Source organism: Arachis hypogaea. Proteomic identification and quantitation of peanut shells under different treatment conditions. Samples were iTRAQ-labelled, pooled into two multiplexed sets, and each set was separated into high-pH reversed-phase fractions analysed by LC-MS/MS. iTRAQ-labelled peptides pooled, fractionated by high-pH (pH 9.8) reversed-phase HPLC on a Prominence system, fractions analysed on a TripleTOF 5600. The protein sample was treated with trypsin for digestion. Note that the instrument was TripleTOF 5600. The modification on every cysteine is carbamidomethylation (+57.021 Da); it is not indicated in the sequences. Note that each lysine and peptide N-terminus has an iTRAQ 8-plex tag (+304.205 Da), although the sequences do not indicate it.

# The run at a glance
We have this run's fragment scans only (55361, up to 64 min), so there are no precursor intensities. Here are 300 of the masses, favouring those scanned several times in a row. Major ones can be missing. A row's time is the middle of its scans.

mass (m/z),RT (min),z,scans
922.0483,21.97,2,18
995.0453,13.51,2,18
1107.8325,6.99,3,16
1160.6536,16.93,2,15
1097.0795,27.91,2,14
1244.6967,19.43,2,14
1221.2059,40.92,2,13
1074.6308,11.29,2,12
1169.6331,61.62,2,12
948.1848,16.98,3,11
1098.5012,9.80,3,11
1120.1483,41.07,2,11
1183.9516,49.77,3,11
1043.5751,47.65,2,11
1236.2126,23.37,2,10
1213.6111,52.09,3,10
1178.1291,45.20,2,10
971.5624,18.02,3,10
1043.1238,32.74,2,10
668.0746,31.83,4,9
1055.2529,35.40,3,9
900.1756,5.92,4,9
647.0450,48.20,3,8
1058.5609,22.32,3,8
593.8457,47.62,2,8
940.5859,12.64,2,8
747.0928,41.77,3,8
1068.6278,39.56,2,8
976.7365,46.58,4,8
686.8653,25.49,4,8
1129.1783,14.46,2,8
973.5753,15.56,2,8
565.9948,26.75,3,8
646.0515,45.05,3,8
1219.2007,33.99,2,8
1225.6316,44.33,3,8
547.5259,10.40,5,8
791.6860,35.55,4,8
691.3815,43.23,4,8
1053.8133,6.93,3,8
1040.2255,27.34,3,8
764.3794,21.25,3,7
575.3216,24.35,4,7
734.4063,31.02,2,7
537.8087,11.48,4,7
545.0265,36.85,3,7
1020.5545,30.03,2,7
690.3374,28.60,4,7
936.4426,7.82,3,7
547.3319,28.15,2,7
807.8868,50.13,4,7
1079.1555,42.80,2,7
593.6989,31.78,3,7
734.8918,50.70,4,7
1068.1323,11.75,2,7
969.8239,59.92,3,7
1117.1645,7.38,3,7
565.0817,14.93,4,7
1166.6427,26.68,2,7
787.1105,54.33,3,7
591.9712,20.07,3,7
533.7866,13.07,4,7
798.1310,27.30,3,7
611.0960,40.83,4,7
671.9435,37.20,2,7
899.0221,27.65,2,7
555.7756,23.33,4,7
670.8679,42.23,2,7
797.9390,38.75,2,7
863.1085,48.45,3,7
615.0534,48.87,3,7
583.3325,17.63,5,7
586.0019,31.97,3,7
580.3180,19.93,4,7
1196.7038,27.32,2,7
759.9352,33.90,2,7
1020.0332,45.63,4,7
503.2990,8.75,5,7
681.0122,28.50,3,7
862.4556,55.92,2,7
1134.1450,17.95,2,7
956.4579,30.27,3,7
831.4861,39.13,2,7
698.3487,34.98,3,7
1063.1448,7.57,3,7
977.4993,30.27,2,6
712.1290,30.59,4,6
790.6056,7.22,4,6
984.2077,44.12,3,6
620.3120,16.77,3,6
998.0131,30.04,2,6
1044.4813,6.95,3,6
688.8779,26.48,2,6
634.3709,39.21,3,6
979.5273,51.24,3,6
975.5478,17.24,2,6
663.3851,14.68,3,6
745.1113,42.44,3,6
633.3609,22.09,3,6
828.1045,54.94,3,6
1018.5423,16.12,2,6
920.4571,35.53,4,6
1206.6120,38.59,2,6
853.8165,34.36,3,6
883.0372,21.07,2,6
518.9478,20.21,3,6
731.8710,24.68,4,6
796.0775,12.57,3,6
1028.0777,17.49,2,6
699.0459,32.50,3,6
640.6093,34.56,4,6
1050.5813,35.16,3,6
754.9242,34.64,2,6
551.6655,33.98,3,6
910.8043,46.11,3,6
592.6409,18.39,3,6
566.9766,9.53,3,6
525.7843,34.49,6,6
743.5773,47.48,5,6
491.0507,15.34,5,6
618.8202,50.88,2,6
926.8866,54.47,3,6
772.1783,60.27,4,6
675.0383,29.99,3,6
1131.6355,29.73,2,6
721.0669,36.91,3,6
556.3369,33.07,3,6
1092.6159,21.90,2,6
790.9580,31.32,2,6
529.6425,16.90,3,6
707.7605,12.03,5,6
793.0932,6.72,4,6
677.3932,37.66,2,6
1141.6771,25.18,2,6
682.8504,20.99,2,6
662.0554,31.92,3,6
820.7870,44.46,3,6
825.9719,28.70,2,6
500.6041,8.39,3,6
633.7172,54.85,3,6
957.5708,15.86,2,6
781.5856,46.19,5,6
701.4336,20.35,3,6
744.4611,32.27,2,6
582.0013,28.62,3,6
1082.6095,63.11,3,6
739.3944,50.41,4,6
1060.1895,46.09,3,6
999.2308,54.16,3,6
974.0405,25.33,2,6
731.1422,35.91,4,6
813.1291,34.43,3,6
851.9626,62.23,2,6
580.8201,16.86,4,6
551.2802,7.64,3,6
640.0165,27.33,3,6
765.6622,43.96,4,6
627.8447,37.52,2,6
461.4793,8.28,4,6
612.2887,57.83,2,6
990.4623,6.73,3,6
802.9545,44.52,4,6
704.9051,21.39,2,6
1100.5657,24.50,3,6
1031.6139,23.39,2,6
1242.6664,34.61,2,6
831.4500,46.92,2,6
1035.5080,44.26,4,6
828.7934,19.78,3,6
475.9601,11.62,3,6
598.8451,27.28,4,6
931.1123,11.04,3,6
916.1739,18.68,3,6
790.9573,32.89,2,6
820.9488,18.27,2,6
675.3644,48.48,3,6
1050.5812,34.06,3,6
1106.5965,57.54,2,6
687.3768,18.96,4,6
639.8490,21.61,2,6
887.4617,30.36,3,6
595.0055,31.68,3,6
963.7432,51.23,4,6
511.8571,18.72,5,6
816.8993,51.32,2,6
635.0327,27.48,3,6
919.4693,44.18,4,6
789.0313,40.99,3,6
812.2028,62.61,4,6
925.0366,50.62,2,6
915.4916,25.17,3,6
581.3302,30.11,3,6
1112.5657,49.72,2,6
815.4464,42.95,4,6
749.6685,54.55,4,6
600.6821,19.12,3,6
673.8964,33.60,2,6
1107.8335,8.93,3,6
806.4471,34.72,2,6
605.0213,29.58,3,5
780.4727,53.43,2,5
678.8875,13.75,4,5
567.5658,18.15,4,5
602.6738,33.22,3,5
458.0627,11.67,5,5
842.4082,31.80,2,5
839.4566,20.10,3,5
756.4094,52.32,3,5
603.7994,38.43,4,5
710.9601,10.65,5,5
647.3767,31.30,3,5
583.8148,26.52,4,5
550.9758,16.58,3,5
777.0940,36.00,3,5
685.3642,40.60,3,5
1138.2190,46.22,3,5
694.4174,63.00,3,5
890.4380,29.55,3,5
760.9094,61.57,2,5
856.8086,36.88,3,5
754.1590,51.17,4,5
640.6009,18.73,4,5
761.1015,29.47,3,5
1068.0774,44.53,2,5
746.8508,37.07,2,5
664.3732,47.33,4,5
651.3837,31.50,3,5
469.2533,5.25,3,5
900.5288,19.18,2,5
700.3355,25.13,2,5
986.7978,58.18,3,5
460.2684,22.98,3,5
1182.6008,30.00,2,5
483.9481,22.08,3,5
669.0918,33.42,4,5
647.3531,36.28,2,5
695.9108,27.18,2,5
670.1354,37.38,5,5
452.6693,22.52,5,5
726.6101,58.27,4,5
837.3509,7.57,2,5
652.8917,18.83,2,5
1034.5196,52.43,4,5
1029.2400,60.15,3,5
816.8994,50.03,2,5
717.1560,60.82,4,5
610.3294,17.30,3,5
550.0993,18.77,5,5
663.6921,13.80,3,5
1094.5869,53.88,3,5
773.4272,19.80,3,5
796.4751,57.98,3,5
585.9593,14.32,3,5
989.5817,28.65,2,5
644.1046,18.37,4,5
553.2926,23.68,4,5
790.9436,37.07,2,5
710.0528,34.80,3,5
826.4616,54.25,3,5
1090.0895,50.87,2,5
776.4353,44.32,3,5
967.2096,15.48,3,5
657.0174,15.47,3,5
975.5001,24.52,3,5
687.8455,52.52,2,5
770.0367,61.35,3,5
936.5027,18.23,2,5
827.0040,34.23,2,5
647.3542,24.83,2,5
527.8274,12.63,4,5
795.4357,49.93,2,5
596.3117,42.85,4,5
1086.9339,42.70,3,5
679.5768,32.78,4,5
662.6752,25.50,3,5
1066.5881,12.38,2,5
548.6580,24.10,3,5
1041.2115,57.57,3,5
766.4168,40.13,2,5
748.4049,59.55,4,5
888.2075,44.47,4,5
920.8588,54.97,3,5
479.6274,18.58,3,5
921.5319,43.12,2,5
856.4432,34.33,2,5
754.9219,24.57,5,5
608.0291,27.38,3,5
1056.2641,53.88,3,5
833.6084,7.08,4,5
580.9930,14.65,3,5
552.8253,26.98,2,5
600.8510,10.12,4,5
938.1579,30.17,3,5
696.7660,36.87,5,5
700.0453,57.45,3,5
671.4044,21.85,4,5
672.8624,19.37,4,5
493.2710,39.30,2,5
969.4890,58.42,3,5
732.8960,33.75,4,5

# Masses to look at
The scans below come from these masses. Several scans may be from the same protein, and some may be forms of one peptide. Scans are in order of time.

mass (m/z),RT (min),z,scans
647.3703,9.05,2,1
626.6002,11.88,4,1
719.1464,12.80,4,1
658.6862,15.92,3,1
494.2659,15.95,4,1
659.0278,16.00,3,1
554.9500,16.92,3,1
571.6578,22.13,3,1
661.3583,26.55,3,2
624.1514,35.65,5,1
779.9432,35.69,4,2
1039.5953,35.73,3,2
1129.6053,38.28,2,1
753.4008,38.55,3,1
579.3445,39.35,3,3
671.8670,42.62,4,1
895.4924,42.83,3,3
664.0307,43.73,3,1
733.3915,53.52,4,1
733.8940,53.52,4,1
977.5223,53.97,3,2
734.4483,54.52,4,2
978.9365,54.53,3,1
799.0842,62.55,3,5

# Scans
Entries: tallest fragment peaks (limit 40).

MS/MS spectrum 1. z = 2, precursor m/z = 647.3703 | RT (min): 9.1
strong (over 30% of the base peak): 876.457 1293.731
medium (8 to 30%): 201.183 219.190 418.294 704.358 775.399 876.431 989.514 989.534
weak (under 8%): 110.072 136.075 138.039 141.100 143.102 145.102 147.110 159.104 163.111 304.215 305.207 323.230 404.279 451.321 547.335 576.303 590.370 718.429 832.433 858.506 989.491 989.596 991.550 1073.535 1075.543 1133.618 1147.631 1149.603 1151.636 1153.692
Proposed peptides:
  ITAGASAVSGR, 0.90
Identified fragments: precursor at 1293.731; y10 at 876.457; b1 at 418.294; y8 at 704.358; y9 at 775.399; cleaved tag at 305.207; y6 at 576.303; b3 at 590.370; b5 at 718.429; b7-H2O at 858.506

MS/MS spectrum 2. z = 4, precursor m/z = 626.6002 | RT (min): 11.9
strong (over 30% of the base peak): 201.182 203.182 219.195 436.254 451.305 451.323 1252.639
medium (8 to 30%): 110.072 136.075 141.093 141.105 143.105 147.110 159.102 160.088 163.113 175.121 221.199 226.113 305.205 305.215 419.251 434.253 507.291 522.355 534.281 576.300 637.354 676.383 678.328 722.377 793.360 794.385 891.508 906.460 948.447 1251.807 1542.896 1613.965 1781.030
Proposed peptides:
  MASQPAAN(+0.98)NARPPTVQIK, 0.35
  MASQPAANN(+0.98)ARPPTVQIK, 0.25
  MASQPAANNARPPTVQ(+0.98)IK, 0.05
  another sequence or form, 0.35
Identified fragments (top candidate): y1 at 451.323; b1 at 436.254; b2 at 507.291; y14++ at 891.508; b4 at 722.377; y11 at 1542.896; cleaved tag at 305.215; b15++ at 906.460; y15+++ at 637.354

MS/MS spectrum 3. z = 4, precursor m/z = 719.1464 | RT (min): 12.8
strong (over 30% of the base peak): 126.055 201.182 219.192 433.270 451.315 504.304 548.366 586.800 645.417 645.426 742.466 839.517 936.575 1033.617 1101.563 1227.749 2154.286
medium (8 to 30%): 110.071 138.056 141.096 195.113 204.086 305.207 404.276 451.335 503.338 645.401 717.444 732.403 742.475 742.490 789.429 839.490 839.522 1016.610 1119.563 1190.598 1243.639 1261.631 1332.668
Proposed peptides:
  QAPMGTQTAAAAATAPPPPPPPPK, 0.99
Identified fragments: y2 at 548.366; b2 at 504.304; b1 at 433.270; b8-H2O at 1101.563; y7 at 1033.617; y1 at 451.315; y3 at 645.426; y9 at 1227.749; y6 at 936.575; int. PP at 195.113; b8 at 1119.563; y4 at 742.475; y5 at 839.522; b4 at 732.403; b9 at 1190.598; b11 at 1332.668; b5 at 789.429; b10 at 1261.631; b10-H2O at 1243.639; y7-NH3 at 1016.610

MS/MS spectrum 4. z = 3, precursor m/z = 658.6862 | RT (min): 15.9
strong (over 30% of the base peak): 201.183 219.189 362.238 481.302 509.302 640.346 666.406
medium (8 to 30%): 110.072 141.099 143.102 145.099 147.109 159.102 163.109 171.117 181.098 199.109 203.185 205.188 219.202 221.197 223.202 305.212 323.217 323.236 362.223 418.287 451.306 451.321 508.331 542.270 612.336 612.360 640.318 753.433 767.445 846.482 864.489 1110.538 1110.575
Proposed peptides:
  GFMIQGGDPTGTGK, 0.99
Identified fragments: b2 at 509.302; b3 at 640.346; a2 at 481.302; y4 at 666.406; b1 at 362.238; y2 at 508.331; b4 at 753.433; cleaved tag at 305.212; y5 at 767.445; b8 at 1110.538; a3 at 612.360; y1 at 451.321; y6-H2O at 846.482; int. PT-H2O at 181.098; int. PT at 199.109

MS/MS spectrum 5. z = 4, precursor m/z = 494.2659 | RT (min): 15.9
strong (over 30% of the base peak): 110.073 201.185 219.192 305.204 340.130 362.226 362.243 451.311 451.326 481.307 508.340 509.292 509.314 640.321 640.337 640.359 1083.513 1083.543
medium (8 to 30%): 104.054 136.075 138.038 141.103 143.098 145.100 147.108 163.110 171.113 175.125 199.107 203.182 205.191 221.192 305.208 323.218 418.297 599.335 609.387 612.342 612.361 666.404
Same neutral mass as scan 4, in a different charge state and at about the same time. The peaks in common include scan 4's b2, b3, y1, y2 and y4.
Proposed peptides:
  GFMIQGGDPTGTGK, 0.90
Identified fragments: b2 at 509.292; y1 at 451.311; a2 at 481.307; b3 at 640.337; y2 at 508.340; b1 at 362.226; cleaved tag at 305.208; y4 at 666.404; a3 at 612.342; immonium M at 104.054; y3 at 609.387

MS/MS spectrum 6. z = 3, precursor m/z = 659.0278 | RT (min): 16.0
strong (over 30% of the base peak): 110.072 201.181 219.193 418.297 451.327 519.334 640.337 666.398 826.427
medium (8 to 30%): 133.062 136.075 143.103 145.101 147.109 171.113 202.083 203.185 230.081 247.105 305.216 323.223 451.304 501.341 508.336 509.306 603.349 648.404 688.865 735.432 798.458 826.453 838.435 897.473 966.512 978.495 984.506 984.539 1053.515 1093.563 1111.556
Proposed peptides:
  GFMIQGGDPTGTGK selected as M+1, 0.45
  another sequence or form, 0.55
Identified fragments: y4 at 666.398; b3 at 640.337; y2 at 508.336; b2 at 509.306; y4-H2O at 648.404; b7-NH3 at 978.495; y9 at 1093.563

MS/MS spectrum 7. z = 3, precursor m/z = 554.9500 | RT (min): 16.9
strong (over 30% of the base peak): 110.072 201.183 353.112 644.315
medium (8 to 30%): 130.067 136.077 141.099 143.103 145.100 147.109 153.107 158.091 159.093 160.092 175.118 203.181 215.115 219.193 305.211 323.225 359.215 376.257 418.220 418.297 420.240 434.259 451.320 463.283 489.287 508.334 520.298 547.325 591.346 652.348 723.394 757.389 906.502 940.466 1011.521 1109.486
Proposed peptides:
  ASGASFN(+0.98)AYGLSGR, 0.95
Identified fragments: y13++ at 644.315; immonium Y at 136.077; y6 at 652.348; y5 at 489.287; y1 at 175.118; y1-NH3 at 158.091; b4 at 591.346; b3 at 520.298; b8 at 1011.521; b2 at 463.283; y3++ at 160.092; b7 at 940.466; y2-NH3 at 215.115; y7 at 723.394; b1 at 376.257

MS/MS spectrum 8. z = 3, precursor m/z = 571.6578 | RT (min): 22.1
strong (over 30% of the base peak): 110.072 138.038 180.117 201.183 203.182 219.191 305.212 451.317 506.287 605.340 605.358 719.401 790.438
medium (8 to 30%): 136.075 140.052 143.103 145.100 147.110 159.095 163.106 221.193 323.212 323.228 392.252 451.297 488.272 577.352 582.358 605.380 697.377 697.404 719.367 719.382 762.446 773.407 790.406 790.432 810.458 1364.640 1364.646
Proposed peptides:
  SNVNALIDMK, 0.99
Identified fragments: b2 at 506.287; y1 at 451.317; b5 at 790.438; cleaved tag at 305.212; b4 at 719.401; b3 at 605.358; y3 at 697.377; y4 at 810.458; b2-H2O at 488.272; a3 at 577.352; b1 at 392.252; b5-NH3 at 773.407; y2 at 582.358

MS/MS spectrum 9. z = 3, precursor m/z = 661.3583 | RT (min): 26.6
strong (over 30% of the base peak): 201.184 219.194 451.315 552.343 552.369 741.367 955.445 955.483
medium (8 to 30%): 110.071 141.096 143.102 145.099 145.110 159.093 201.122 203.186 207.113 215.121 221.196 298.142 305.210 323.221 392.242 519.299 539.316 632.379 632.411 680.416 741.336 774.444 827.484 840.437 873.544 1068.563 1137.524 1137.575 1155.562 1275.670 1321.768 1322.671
Proposed peptides:
  SFSDVDISFQTK, 0.99
Identified fragments: b6 at 955.483; y1 at 451.315; b4 at 741.367; y2 at 552.369; b1 at 392.242; y3 at 680.416; cleaved tag at 305.210; b8-H2O at 1137.575; b8 at 1155.562; y4 at 827.484; b5 at 840.437; b2 at 539.316; int. IS at 201.122; b7 at 1068.563

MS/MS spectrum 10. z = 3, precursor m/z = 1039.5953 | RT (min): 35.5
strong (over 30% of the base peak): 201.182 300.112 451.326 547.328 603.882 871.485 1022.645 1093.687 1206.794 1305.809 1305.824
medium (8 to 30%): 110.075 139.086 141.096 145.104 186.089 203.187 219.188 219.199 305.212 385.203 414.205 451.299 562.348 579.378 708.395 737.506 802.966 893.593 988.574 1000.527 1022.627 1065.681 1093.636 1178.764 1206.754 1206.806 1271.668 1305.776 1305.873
Proposed peptides:
  KGVEALVPSDLQGLTEYEQK, 0.99
Identified fragments: b5 at 1093.687; b4 at 1022.645; b6++ at 603.882; y4 at 871.485; b7 at 1305.824; y1 at 451.326; a5 at 1065.681; a6 at 1178.764; b3 at 893.593; b6 at 1206.754; y8 at 1271.668; b1 at 737.506; cleaved tag at 305.212; y5 at 1000.527; b10++ at 802.966; y2 at 579.378; y2-NH3 at 562.348

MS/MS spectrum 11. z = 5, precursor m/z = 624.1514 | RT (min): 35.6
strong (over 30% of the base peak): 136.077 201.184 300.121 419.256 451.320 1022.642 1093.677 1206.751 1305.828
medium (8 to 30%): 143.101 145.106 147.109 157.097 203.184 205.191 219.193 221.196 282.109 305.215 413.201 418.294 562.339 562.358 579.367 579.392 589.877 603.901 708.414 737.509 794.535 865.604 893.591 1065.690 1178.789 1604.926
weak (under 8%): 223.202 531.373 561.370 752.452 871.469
The same neutral mass as scan 10, at another charge and at about the same time. Shared peaks include that scan's b3, b4, b5, b6, b7, y1, y2 and y4.
Proposed peptides:
  KGVEALVPSDLQGLTEYEQK, 0.99
Identified fragments: b5 at 1093.677; b4 at 1022.642; y1 at 451.320; b6 at 1206.751; b7 at 1305.828; immonium Y at 136.077; b3 at 893.591; y2 at 579.367; a3 at 865.604; b1 at 737.509; b10 at 1604.926; int. PSDL at 413.201; y2-NH3 at 562.358; b2 at 794.535; y3 at 708.414; int. GV at 157.097; y4 at 871.469

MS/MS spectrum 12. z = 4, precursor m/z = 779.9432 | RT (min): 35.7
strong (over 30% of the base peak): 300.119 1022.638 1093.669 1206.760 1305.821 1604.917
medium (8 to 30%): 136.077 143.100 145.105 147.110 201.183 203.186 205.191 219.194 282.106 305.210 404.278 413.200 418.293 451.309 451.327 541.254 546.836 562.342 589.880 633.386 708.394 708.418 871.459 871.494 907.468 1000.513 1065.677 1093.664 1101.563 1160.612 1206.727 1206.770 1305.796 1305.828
The same neutral mass as scan 10, at another charge and at about the same time. Shared peaks include that scan's b4, b5, b6, b7, y1, y4 and y5.
Proposed peptides:
  KGVEALVPSDLQGLTEYEQK, 0.99
Identified fragments: b5 at 1093.669; int. PSD at 300.119; b10 at 1604.917; b4 at 1022.638; b7 at 1305.828; y2-NH3 at 562.342; int. PSD-H2O at 282.106; b6 at 1206.770; cleaved tag at 305.210; y1 at 451.327; y3 at 708.418; immonium Y at 136.077; int. PSDLQ at 541.254; int. PSDL at 413.200; y4 at 871.494; y5 at 1000.513; a5 at 1065.677; y6 at 1101.563

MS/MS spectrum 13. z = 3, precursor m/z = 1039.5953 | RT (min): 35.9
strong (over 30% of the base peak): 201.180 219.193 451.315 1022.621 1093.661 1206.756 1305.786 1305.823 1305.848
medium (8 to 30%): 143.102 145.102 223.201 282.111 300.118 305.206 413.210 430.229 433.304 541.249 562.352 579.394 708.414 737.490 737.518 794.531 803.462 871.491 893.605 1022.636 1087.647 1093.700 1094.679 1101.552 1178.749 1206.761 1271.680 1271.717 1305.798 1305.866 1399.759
Same precursor as scan 10 and at about the same time. The peaks in common include that scan's b3, b4, b5, b6, b7, y1, y4 and y8.
Proposed peptides:
  KGVEALVPSDLQGLTEYEQK, 0.99
Identified fragments: b7 at 1305.823; y1 at 451.315; int. PSD at 300.118; y6 at 1101.552; y8 at 1271.680; y4 at 871.491; b5 at 1093.700; b6 at 1206.761; b4 at 1022.636; b2 at 794.531; b3 at 893.605; y2-NH3 at 562.352; b1 at 737.518; y3 at 708.414; y1-H2O at 433.304; y9 at 1399.759

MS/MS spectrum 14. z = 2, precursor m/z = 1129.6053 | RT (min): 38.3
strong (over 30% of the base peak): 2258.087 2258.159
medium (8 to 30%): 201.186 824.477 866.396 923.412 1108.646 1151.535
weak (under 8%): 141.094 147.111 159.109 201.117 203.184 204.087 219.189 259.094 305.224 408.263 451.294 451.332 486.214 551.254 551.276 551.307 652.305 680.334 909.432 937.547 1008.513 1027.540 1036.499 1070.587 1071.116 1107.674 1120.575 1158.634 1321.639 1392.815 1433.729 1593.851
Proposed peptides:
  MDEWGIDVALTGSQK, 0.99
Identified fragments: b7 at 1151.535; b4 at 866.396; b5 at 923.412; y5 at 824.477; b2 at 551.276; b3 at 680.334; y8 at 1107.674; y11 at 1392.815; b9 at 1321.639; precursor-H2O++ at 1120.575; a1 at 408.263; b6 at 1036.499; a6 at 1008.513; y6 at 937.547

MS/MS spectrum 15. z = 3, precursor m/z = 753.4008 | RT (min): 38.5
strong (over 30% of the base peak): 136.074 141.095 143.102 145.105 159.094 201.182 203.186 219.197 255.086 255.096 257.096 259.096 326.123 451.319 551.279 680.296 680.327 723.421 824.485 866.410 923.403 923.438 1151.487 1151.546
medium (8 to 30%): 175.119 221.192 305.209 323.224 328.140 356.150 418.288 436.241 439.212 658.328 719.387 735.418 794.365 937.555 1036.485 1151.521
The same neutral mass as scan 14, at another charge and at about the same time. The peaks in common include scan 14's b2, b3, b4, b7, y5 and y6.
Proposed peptides:
  MDEWGIDVALTGSQK, 0.99
Identified fragments: y1 at 451.319; b7 at 1151.546; b2 at 551.279; b5 at 923.438; y4 at 723.421; immonium W at 159.094; b3 at 680.327; b4 at 866.410; y5 at 824.485; y6 at 937.555

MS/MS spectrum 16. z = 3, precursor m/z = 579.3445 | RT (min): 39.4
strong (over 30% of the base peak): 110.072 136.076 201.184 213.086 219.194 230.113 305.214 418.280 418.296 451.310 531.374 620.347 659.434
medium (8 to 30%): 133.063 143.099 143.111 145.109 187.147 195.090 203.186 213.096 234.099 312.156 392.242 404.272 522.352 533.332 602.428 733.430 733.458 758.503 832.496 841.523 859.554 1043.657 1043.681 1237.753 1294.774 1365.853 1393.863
Proposed peptides:
  LLAGVTIAHGGVLPN, 0.99
Identified fragments: y2 at 230.113; b1 at 418.296; immonium H at 110.072; cleaved tag at 305.214; b2 at 531.374; b4 at 659.434; y2-NH3 at 213.086; b11 at 1294.774; b5 at 758.503; b10 at 1237.753; b8 at 1043.681; a12 at 1365.853; b3 at 602.428; b6 at 859.554; b12 at 1393.863; y1 at 133.063

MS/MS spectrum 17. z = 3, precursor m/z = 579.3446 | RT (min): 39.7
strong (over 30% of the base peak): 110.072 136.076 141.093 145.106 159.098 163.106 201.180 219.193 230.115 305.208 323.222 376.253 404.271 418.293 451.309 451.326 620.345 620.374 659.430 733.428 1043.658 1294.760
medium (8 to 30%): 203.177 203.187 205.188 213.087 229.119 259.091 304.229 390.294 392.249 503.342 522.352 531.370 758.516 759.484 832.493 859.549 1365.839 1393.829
Same precursor as scan 16 and at about the same time. Recurring here: that scan's b1, b2, b4, b5, b6, b8, b11 and y2.
Proposed peptides:
  LLAGVTIAHGGVLPN, 0.99
Identified fragments: y2 at 230.115; cleaved tag at 305.208; b1 at 418.293; immonium H at 110.072; b4 at 659.430; b11 at 1294.760; b8 at 1043.658; y2-NH3 at 213.087; b6 at 859.549; b2 at 531.370; a1 at 390.294; b12 at 1393.829; b5 at 758.516; a12 at 1365.839

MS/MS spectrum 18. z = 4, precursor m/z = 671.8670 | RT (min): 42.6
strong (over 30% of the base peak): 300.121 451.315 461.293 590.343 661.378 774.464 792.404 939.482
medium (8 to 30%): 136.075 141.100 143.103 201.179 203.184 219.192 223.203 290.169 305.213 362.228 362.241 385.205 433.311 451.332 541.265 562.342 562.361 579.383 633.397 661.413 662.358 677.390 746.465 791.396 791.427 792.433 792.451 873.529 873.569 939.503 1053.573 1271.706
Against scan 11, this peptide measures about 432.28 Da lighter. Recurring here: that scan's y1. Moved by the same mass: that scan's b6 to 774.464 (b5 here), b7 to 873.529 (b6 here).
Proposed peptides:
  GVEALVPSDLQGLTEYEQK, 0.90
Identified fragments: b4 at 661.378; b5 at 774.464; b3 at 590.343; y1 at 451.315; b2 at 461.293; b6 at 873.529; immonium Y at 136.075; cleaved tag at 305.213; b1 at 362.228; a2 at 433.311; a3 at 562.342; a5 at 746.465

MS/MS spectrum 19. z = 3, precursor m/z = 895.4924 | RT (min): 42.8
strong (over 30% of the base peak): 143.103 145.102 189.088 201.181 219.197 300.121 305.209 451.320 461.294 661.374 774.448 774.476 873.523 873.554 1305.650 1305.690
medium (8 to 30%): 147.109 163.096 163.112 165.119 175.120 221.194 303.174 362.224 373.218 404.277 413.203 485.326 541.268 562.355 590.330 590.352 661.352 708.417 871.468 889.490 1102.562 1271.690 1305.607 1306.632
The same neutral mass as scan 18, at another charge and at about the same time. Shared peaks include scan 18's b2, b3, b4, b5, b6 and y1.
Proposed peptides:
  GVEALVPSDLQGLTEYEQK, 0.99
Identified fragments: b6 at 873.523; b4 at 661.374; b5 at 774.476; y1 at 451.320; int. PSD at 300.121; b2 at 461.294; cleaved tag at 305.209; y4 at 871.468; b3 at 590.352; a3 at 562.355; y8 at 1271.690; int. PSDL at 413.203; precursor-H2O+++ at 889.490; y3 at 708.417

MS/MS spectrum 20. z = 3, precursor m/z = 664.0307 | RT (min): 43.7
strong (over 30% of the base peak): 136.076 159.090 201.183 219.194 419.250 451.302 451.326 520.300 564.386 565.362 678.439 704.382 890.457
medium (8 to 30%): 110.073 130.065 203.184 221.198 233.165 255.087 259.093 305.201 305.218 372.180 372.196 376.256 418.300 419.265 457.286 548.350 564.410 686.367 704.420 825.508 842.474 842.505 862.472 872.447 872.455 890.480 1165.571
Proposed peptides:
  NTPSWFQFLNK, 0.99
Identified fragments: y2 at 565.362; immonium W at 159.090; b2 at 520.300; b5 at 890.457; b4 at 704.382; b1 at 419.250; y3 at 678.439; a5 at 862.472; b7 at 1165.571; y4 at 825.508; b4-H2O at 686.367; b5-H2O at 872.455

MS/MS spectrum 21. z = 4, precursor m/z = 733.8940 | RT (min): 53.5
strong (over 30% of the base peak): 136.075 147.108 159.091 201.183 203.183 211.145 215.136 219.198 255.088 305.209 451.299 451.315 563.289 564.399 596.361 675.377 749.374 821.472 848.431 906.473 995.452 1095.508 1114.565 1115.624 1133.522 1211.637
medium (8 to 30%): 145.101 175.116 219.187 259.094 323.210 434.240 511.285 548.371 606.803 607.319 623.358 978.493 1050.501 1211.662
Proposed peptides:
  EEWVSDTVTAVVVPPDIDSAEIVR selected as M+2, 0.90
Identified fragments: immonium W at 159.091; b3 at 749.374; cleaved tag at 305.209; b2 at 563.289; y11 at 1211.637; b4 at 848.431; b7-H2O at 1133.522; y10 at 1114.565; b6 at 1050.501; y1 at 175.116

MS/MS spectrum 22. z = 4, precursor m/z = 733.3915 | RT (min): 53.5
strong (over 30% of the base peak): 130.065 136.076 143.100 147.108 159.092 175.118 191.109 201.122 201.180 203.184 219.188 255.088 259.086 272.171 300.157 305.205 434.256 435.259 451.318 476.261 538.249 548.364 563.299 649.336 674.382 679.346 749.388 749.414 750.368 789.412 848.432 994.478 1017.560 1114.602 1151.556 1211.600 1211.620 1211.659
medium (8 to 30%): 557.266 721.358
Proposed peptides:
  EEWVSDTVTAVVVPPDIDSAEIVR, 0.90
Identified fragments: b2 at 563.299; b4 at 848.432; immonium W at 159.092; y6 at 674.382; y1 at 175.118; b3 at 749.388; y7 at 789.412; b1 at 434.256; y11 at 1211.620; int. PPDID at 538.249; b7 at 1151.556

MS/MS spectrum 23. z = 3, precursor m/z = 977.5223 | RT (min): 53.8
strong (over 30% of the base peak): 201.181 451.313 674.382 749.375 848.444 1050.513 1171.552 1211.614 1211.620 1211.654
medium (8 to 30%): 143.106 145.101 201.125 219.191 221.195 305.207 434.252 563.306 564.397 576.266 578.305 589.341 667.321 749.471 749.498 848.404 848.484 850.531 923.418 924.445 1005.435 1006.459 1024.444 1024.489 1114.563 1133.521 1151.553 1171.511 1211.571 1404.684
Same neutral mass as scan 22, at another charge and at about the same time. Shared peaks include scan 22's b1, b2, b3, b4, b7, y6 and y11.
Proposed peptides:
  EEWVSDTVTAVVVPPDIDSAEIVR, 0.90
Identified fragments: b3 at 749.375; b4 at 848.444; y11 at 1211.620; y6 at 674.382; b6 at 1050.513; y10 at 1114.563; b2 at 563.306; b7-H2O at 1133.521; b1 at 434.252; b7 at 1151.553; b10-H2O at 1404.684

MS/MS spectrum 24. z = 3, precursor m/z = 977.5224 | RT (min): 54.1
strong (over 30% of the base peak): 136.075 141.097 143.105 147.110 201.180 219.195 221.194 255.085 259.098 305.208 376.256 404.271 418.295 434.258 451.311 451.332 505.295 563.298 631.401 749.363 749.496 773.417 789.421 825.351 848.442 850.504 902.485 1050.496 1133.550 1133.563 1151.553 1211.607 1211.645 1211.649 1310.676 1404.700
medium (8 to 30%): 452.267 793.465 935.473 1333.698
The same precursor as scan 23 and at about the same time. Recurring here: that scan's b1, b2, b3, b4, b6, b7 and y11.
Proposed peptides:
  EEWVSDTVTAVVVPPDIDSAEIVR, 0.90
Identified fragments: b3 at 749.363; b4 at 848.442; cleaved tag at 305.208; b10-H2O at 1404.700; y8 at 902.485; y11 at 1211.645; b1 at 434.258; y12 at 1310.676; b7 at 1151.553; b2 at 563.298; y7 at 789.421; b6 at 1050.496; b7-H2O at 1133.550; b5 at 935.473

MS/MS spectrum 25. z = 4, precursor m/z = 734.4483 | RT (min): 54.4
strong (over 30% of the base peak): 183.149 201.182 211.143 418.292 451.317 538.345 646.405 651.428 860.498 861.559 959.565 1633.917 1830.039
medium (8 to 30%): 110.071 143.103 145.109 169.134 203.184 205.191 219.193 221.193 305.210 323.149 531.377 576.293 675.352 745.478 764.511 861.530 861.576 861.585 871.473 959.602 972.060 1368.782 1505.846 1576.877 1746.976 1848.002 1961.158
Proposed peptides:
  LIDVDVPVVGGHAGITILPLLSK, 0.99
Identified fragments: y2 at 538.345; b5 at 860.498; b6 at 959.565; b16-H2O at 1830.039; b1 at 418.292; y3 at 651.428; b3 at 646.405; y1 at 451.317; int. LP-CO at 183.149; int. LP at 211.143; b14 at 1633.917; b2 at 531.377; immonium H at 110.071; cleaved tag at 305.210; b12 at 1505.846; b15 at 1746.976; b13 at 1576.877; b4 at 745.478; y4 at 764.511; b17 at 1961.158; b17-H2O++ at 972.060; y5 at 861.576; b11 at 1368.782

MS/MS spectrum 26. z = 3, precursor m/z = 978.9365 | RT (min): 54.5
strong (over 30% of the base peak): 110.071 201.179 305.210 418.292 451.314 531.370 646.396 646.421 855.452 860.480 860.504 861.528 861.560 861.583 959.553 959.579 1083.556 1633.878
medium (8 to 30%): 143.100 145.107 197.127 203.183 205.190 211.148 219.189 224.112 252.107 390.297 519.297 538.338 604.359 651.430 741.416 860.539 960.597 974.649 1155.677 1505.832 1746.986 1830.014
Same neutral mass as scan 25, in a different charge state and at about the same time. Shared peaks include that scan's b5, b6, b12, b15, y1, y2, y3 and y5.
Proposed peptides:
  LIDVDVPVVGGHAGITILPLLSK, 0.90
Identified fragments: b1 at 418.292; immonium H at 110.071; y5 at 861.560; b6 at 959.579; b5 at 860.504; b3 at 646.396; y1 at 451.314; b2 at 531.370; cleaved tag at 305.210; b14 at 1633.878; y2 at 538.338; b15 at 1746.986; y6 at 974.649; y3 at 651.430; b8 at 1155.677; int. GGH at 252.107; b12 at 1505.832; b16-H2O at 1830.014; int. VP at 197.127; a1 at 390.297

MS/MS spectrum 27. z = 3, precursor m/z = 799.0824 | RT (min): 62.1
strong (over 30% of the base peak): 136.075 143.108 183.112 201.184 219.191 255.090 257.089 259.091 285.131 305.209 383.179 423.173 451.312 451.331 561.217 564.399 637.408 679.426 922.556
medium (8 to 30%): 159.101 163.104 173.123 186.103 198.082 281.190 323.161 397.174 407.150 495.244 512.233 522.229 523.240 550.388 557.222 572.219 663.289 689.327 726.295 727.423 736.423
Proposed peptides: unknown

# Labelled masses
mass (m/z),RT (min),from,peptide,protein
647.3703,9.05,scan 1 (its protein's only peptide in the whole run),ITAGASAVSGR,RRM domain-containing protein (A0A444WVS5) (rests on one peptide)
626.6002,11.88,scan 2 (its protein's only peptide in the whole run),MASQPAAN(+0.98)NARPPTVQIK (only a guess),"Ras-related protein (A0A445BNK4), if the peptide is right (rests on one peptide)"
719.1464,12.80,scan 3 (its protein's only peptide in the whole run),QAPMGTQTAAAAATAPPPPPPPPK,Uncharacterized protein (A0A445BP91) (rests on one peptide)
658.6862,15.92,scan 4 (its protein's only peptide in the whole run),GFMIQGGDPTGTGK,Peptidyl-prolyl cis-trans isomerase (A0A445E9B6) (rests on one peptide)
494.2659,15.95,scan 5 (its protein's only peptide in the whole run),GFMIQGGDPTGTGK,Peptidyl-prolyl cis-trans isomerase (A0A445E9B6) (rests on one peptide)
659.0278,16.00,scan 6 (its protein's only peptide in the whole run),GFMIQGGDPTGTGK selected as M+1 (only a guess),"Peptidyl-prolyl cis-trans isomerase (A0A445E9B6), if the peptide is right (rests on one peptide)"
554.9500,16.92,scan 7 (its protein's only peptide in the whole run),ASGASFN(+0.98)AYGLSGR,Protein EXORDIUM-like (A0A444ZTG2) (rests on one peptide)
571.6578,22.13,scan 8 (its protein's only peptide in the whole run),SNVNALIDMK,"Insulin-degrading enzyme-like 1, peroxisomal (A0A444YHM6) (rests on one peptide)"
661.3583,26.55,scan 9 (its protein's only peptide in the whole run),SFSDVDISFQTK,EGF-like calcium-binding domain-containing protein (A0A444ZKV4) (rests on one peptide)
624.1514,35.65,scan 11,KGVEALVPSDLQGLTEYEQK,a variant or close relative of malate dehydrogenase (A0A445AZS1)
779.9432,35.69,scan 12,KGVEALVPSDLQGLTEYEQK,a variant or close relative of malate dehydrogenase (A0A445AZS1)
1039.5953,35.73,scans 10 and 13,KGVEALVPSDLQGLTEYEQK,a variant or close relative of malate dehydrogenase (A0A445AZS1)
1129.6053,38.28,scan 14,MDEWGIDVALTGSQK,Aminotransferase class V domain-containing protein (A0A445C415)
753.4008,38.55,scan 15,MDEWGIDVALTGSQK,Aminotransferase class V domain-containing protein (A0A445C415)
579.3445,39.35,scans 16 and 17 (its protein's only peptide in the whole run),LLAGVTIAHGGVLPN,Histone H2A (A0A445A9Q5) (rests on one peptide)
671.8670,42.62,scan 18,GVEALVPSDLQGLTEYEQK,a variant or close relative of malate dehydrogenase (A0A445AZS1)
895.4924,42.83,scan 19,GVEALVPSDLQGLTEYEQK,a variant or close relative of malate dehydrogenase (A0A445AZS1)
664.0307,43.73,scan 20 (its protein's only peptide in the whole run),NTPSWFQFLNK,Uncharacterized protein (A0A444X945) (rests on one peptide)
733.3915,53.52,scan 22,EEWVSDTVTAVVVPPDIDSAEIVR,Aminotransferase class V domain-containing protein (A0A445C415)
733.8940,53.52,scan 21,EEWVSDTVTAVVVPPDIDSAEIVR selected as M+2,Aminotransferase class V domain-containing protein (A0A445C415)
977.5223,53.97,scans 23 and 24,EEWVSDTVTAVVVPPDIDSAEIVR,Aminotransferase class V domain-containing protein (A0A445C415)
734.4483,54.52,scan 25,LIDVDVPVVGGHAGITILPLLSK,malate dehydrogenase (A0A445AZS1)
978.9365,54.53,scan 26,LIDVDVPVVGGHAGITILPLLSK,malate dehydrogenase (A0A445AZS1)
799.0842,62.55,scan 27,no label,-

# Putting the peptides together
- Scans 10, 11, 12, 13, 18, 19, 25 and 26: 3 peptides of malate dehydrogenase (Ahy_B01g056877, A0A445AZS1) or of its close relatives.
- Scans 14, 15, 21, 22, 23 and 24: 2 peptides of Aminotransferase class V domain-containing protein (Ahy_A07g031456, A0A445C415). These scans cover residues 260-274 and 374-397 of its 474 residues.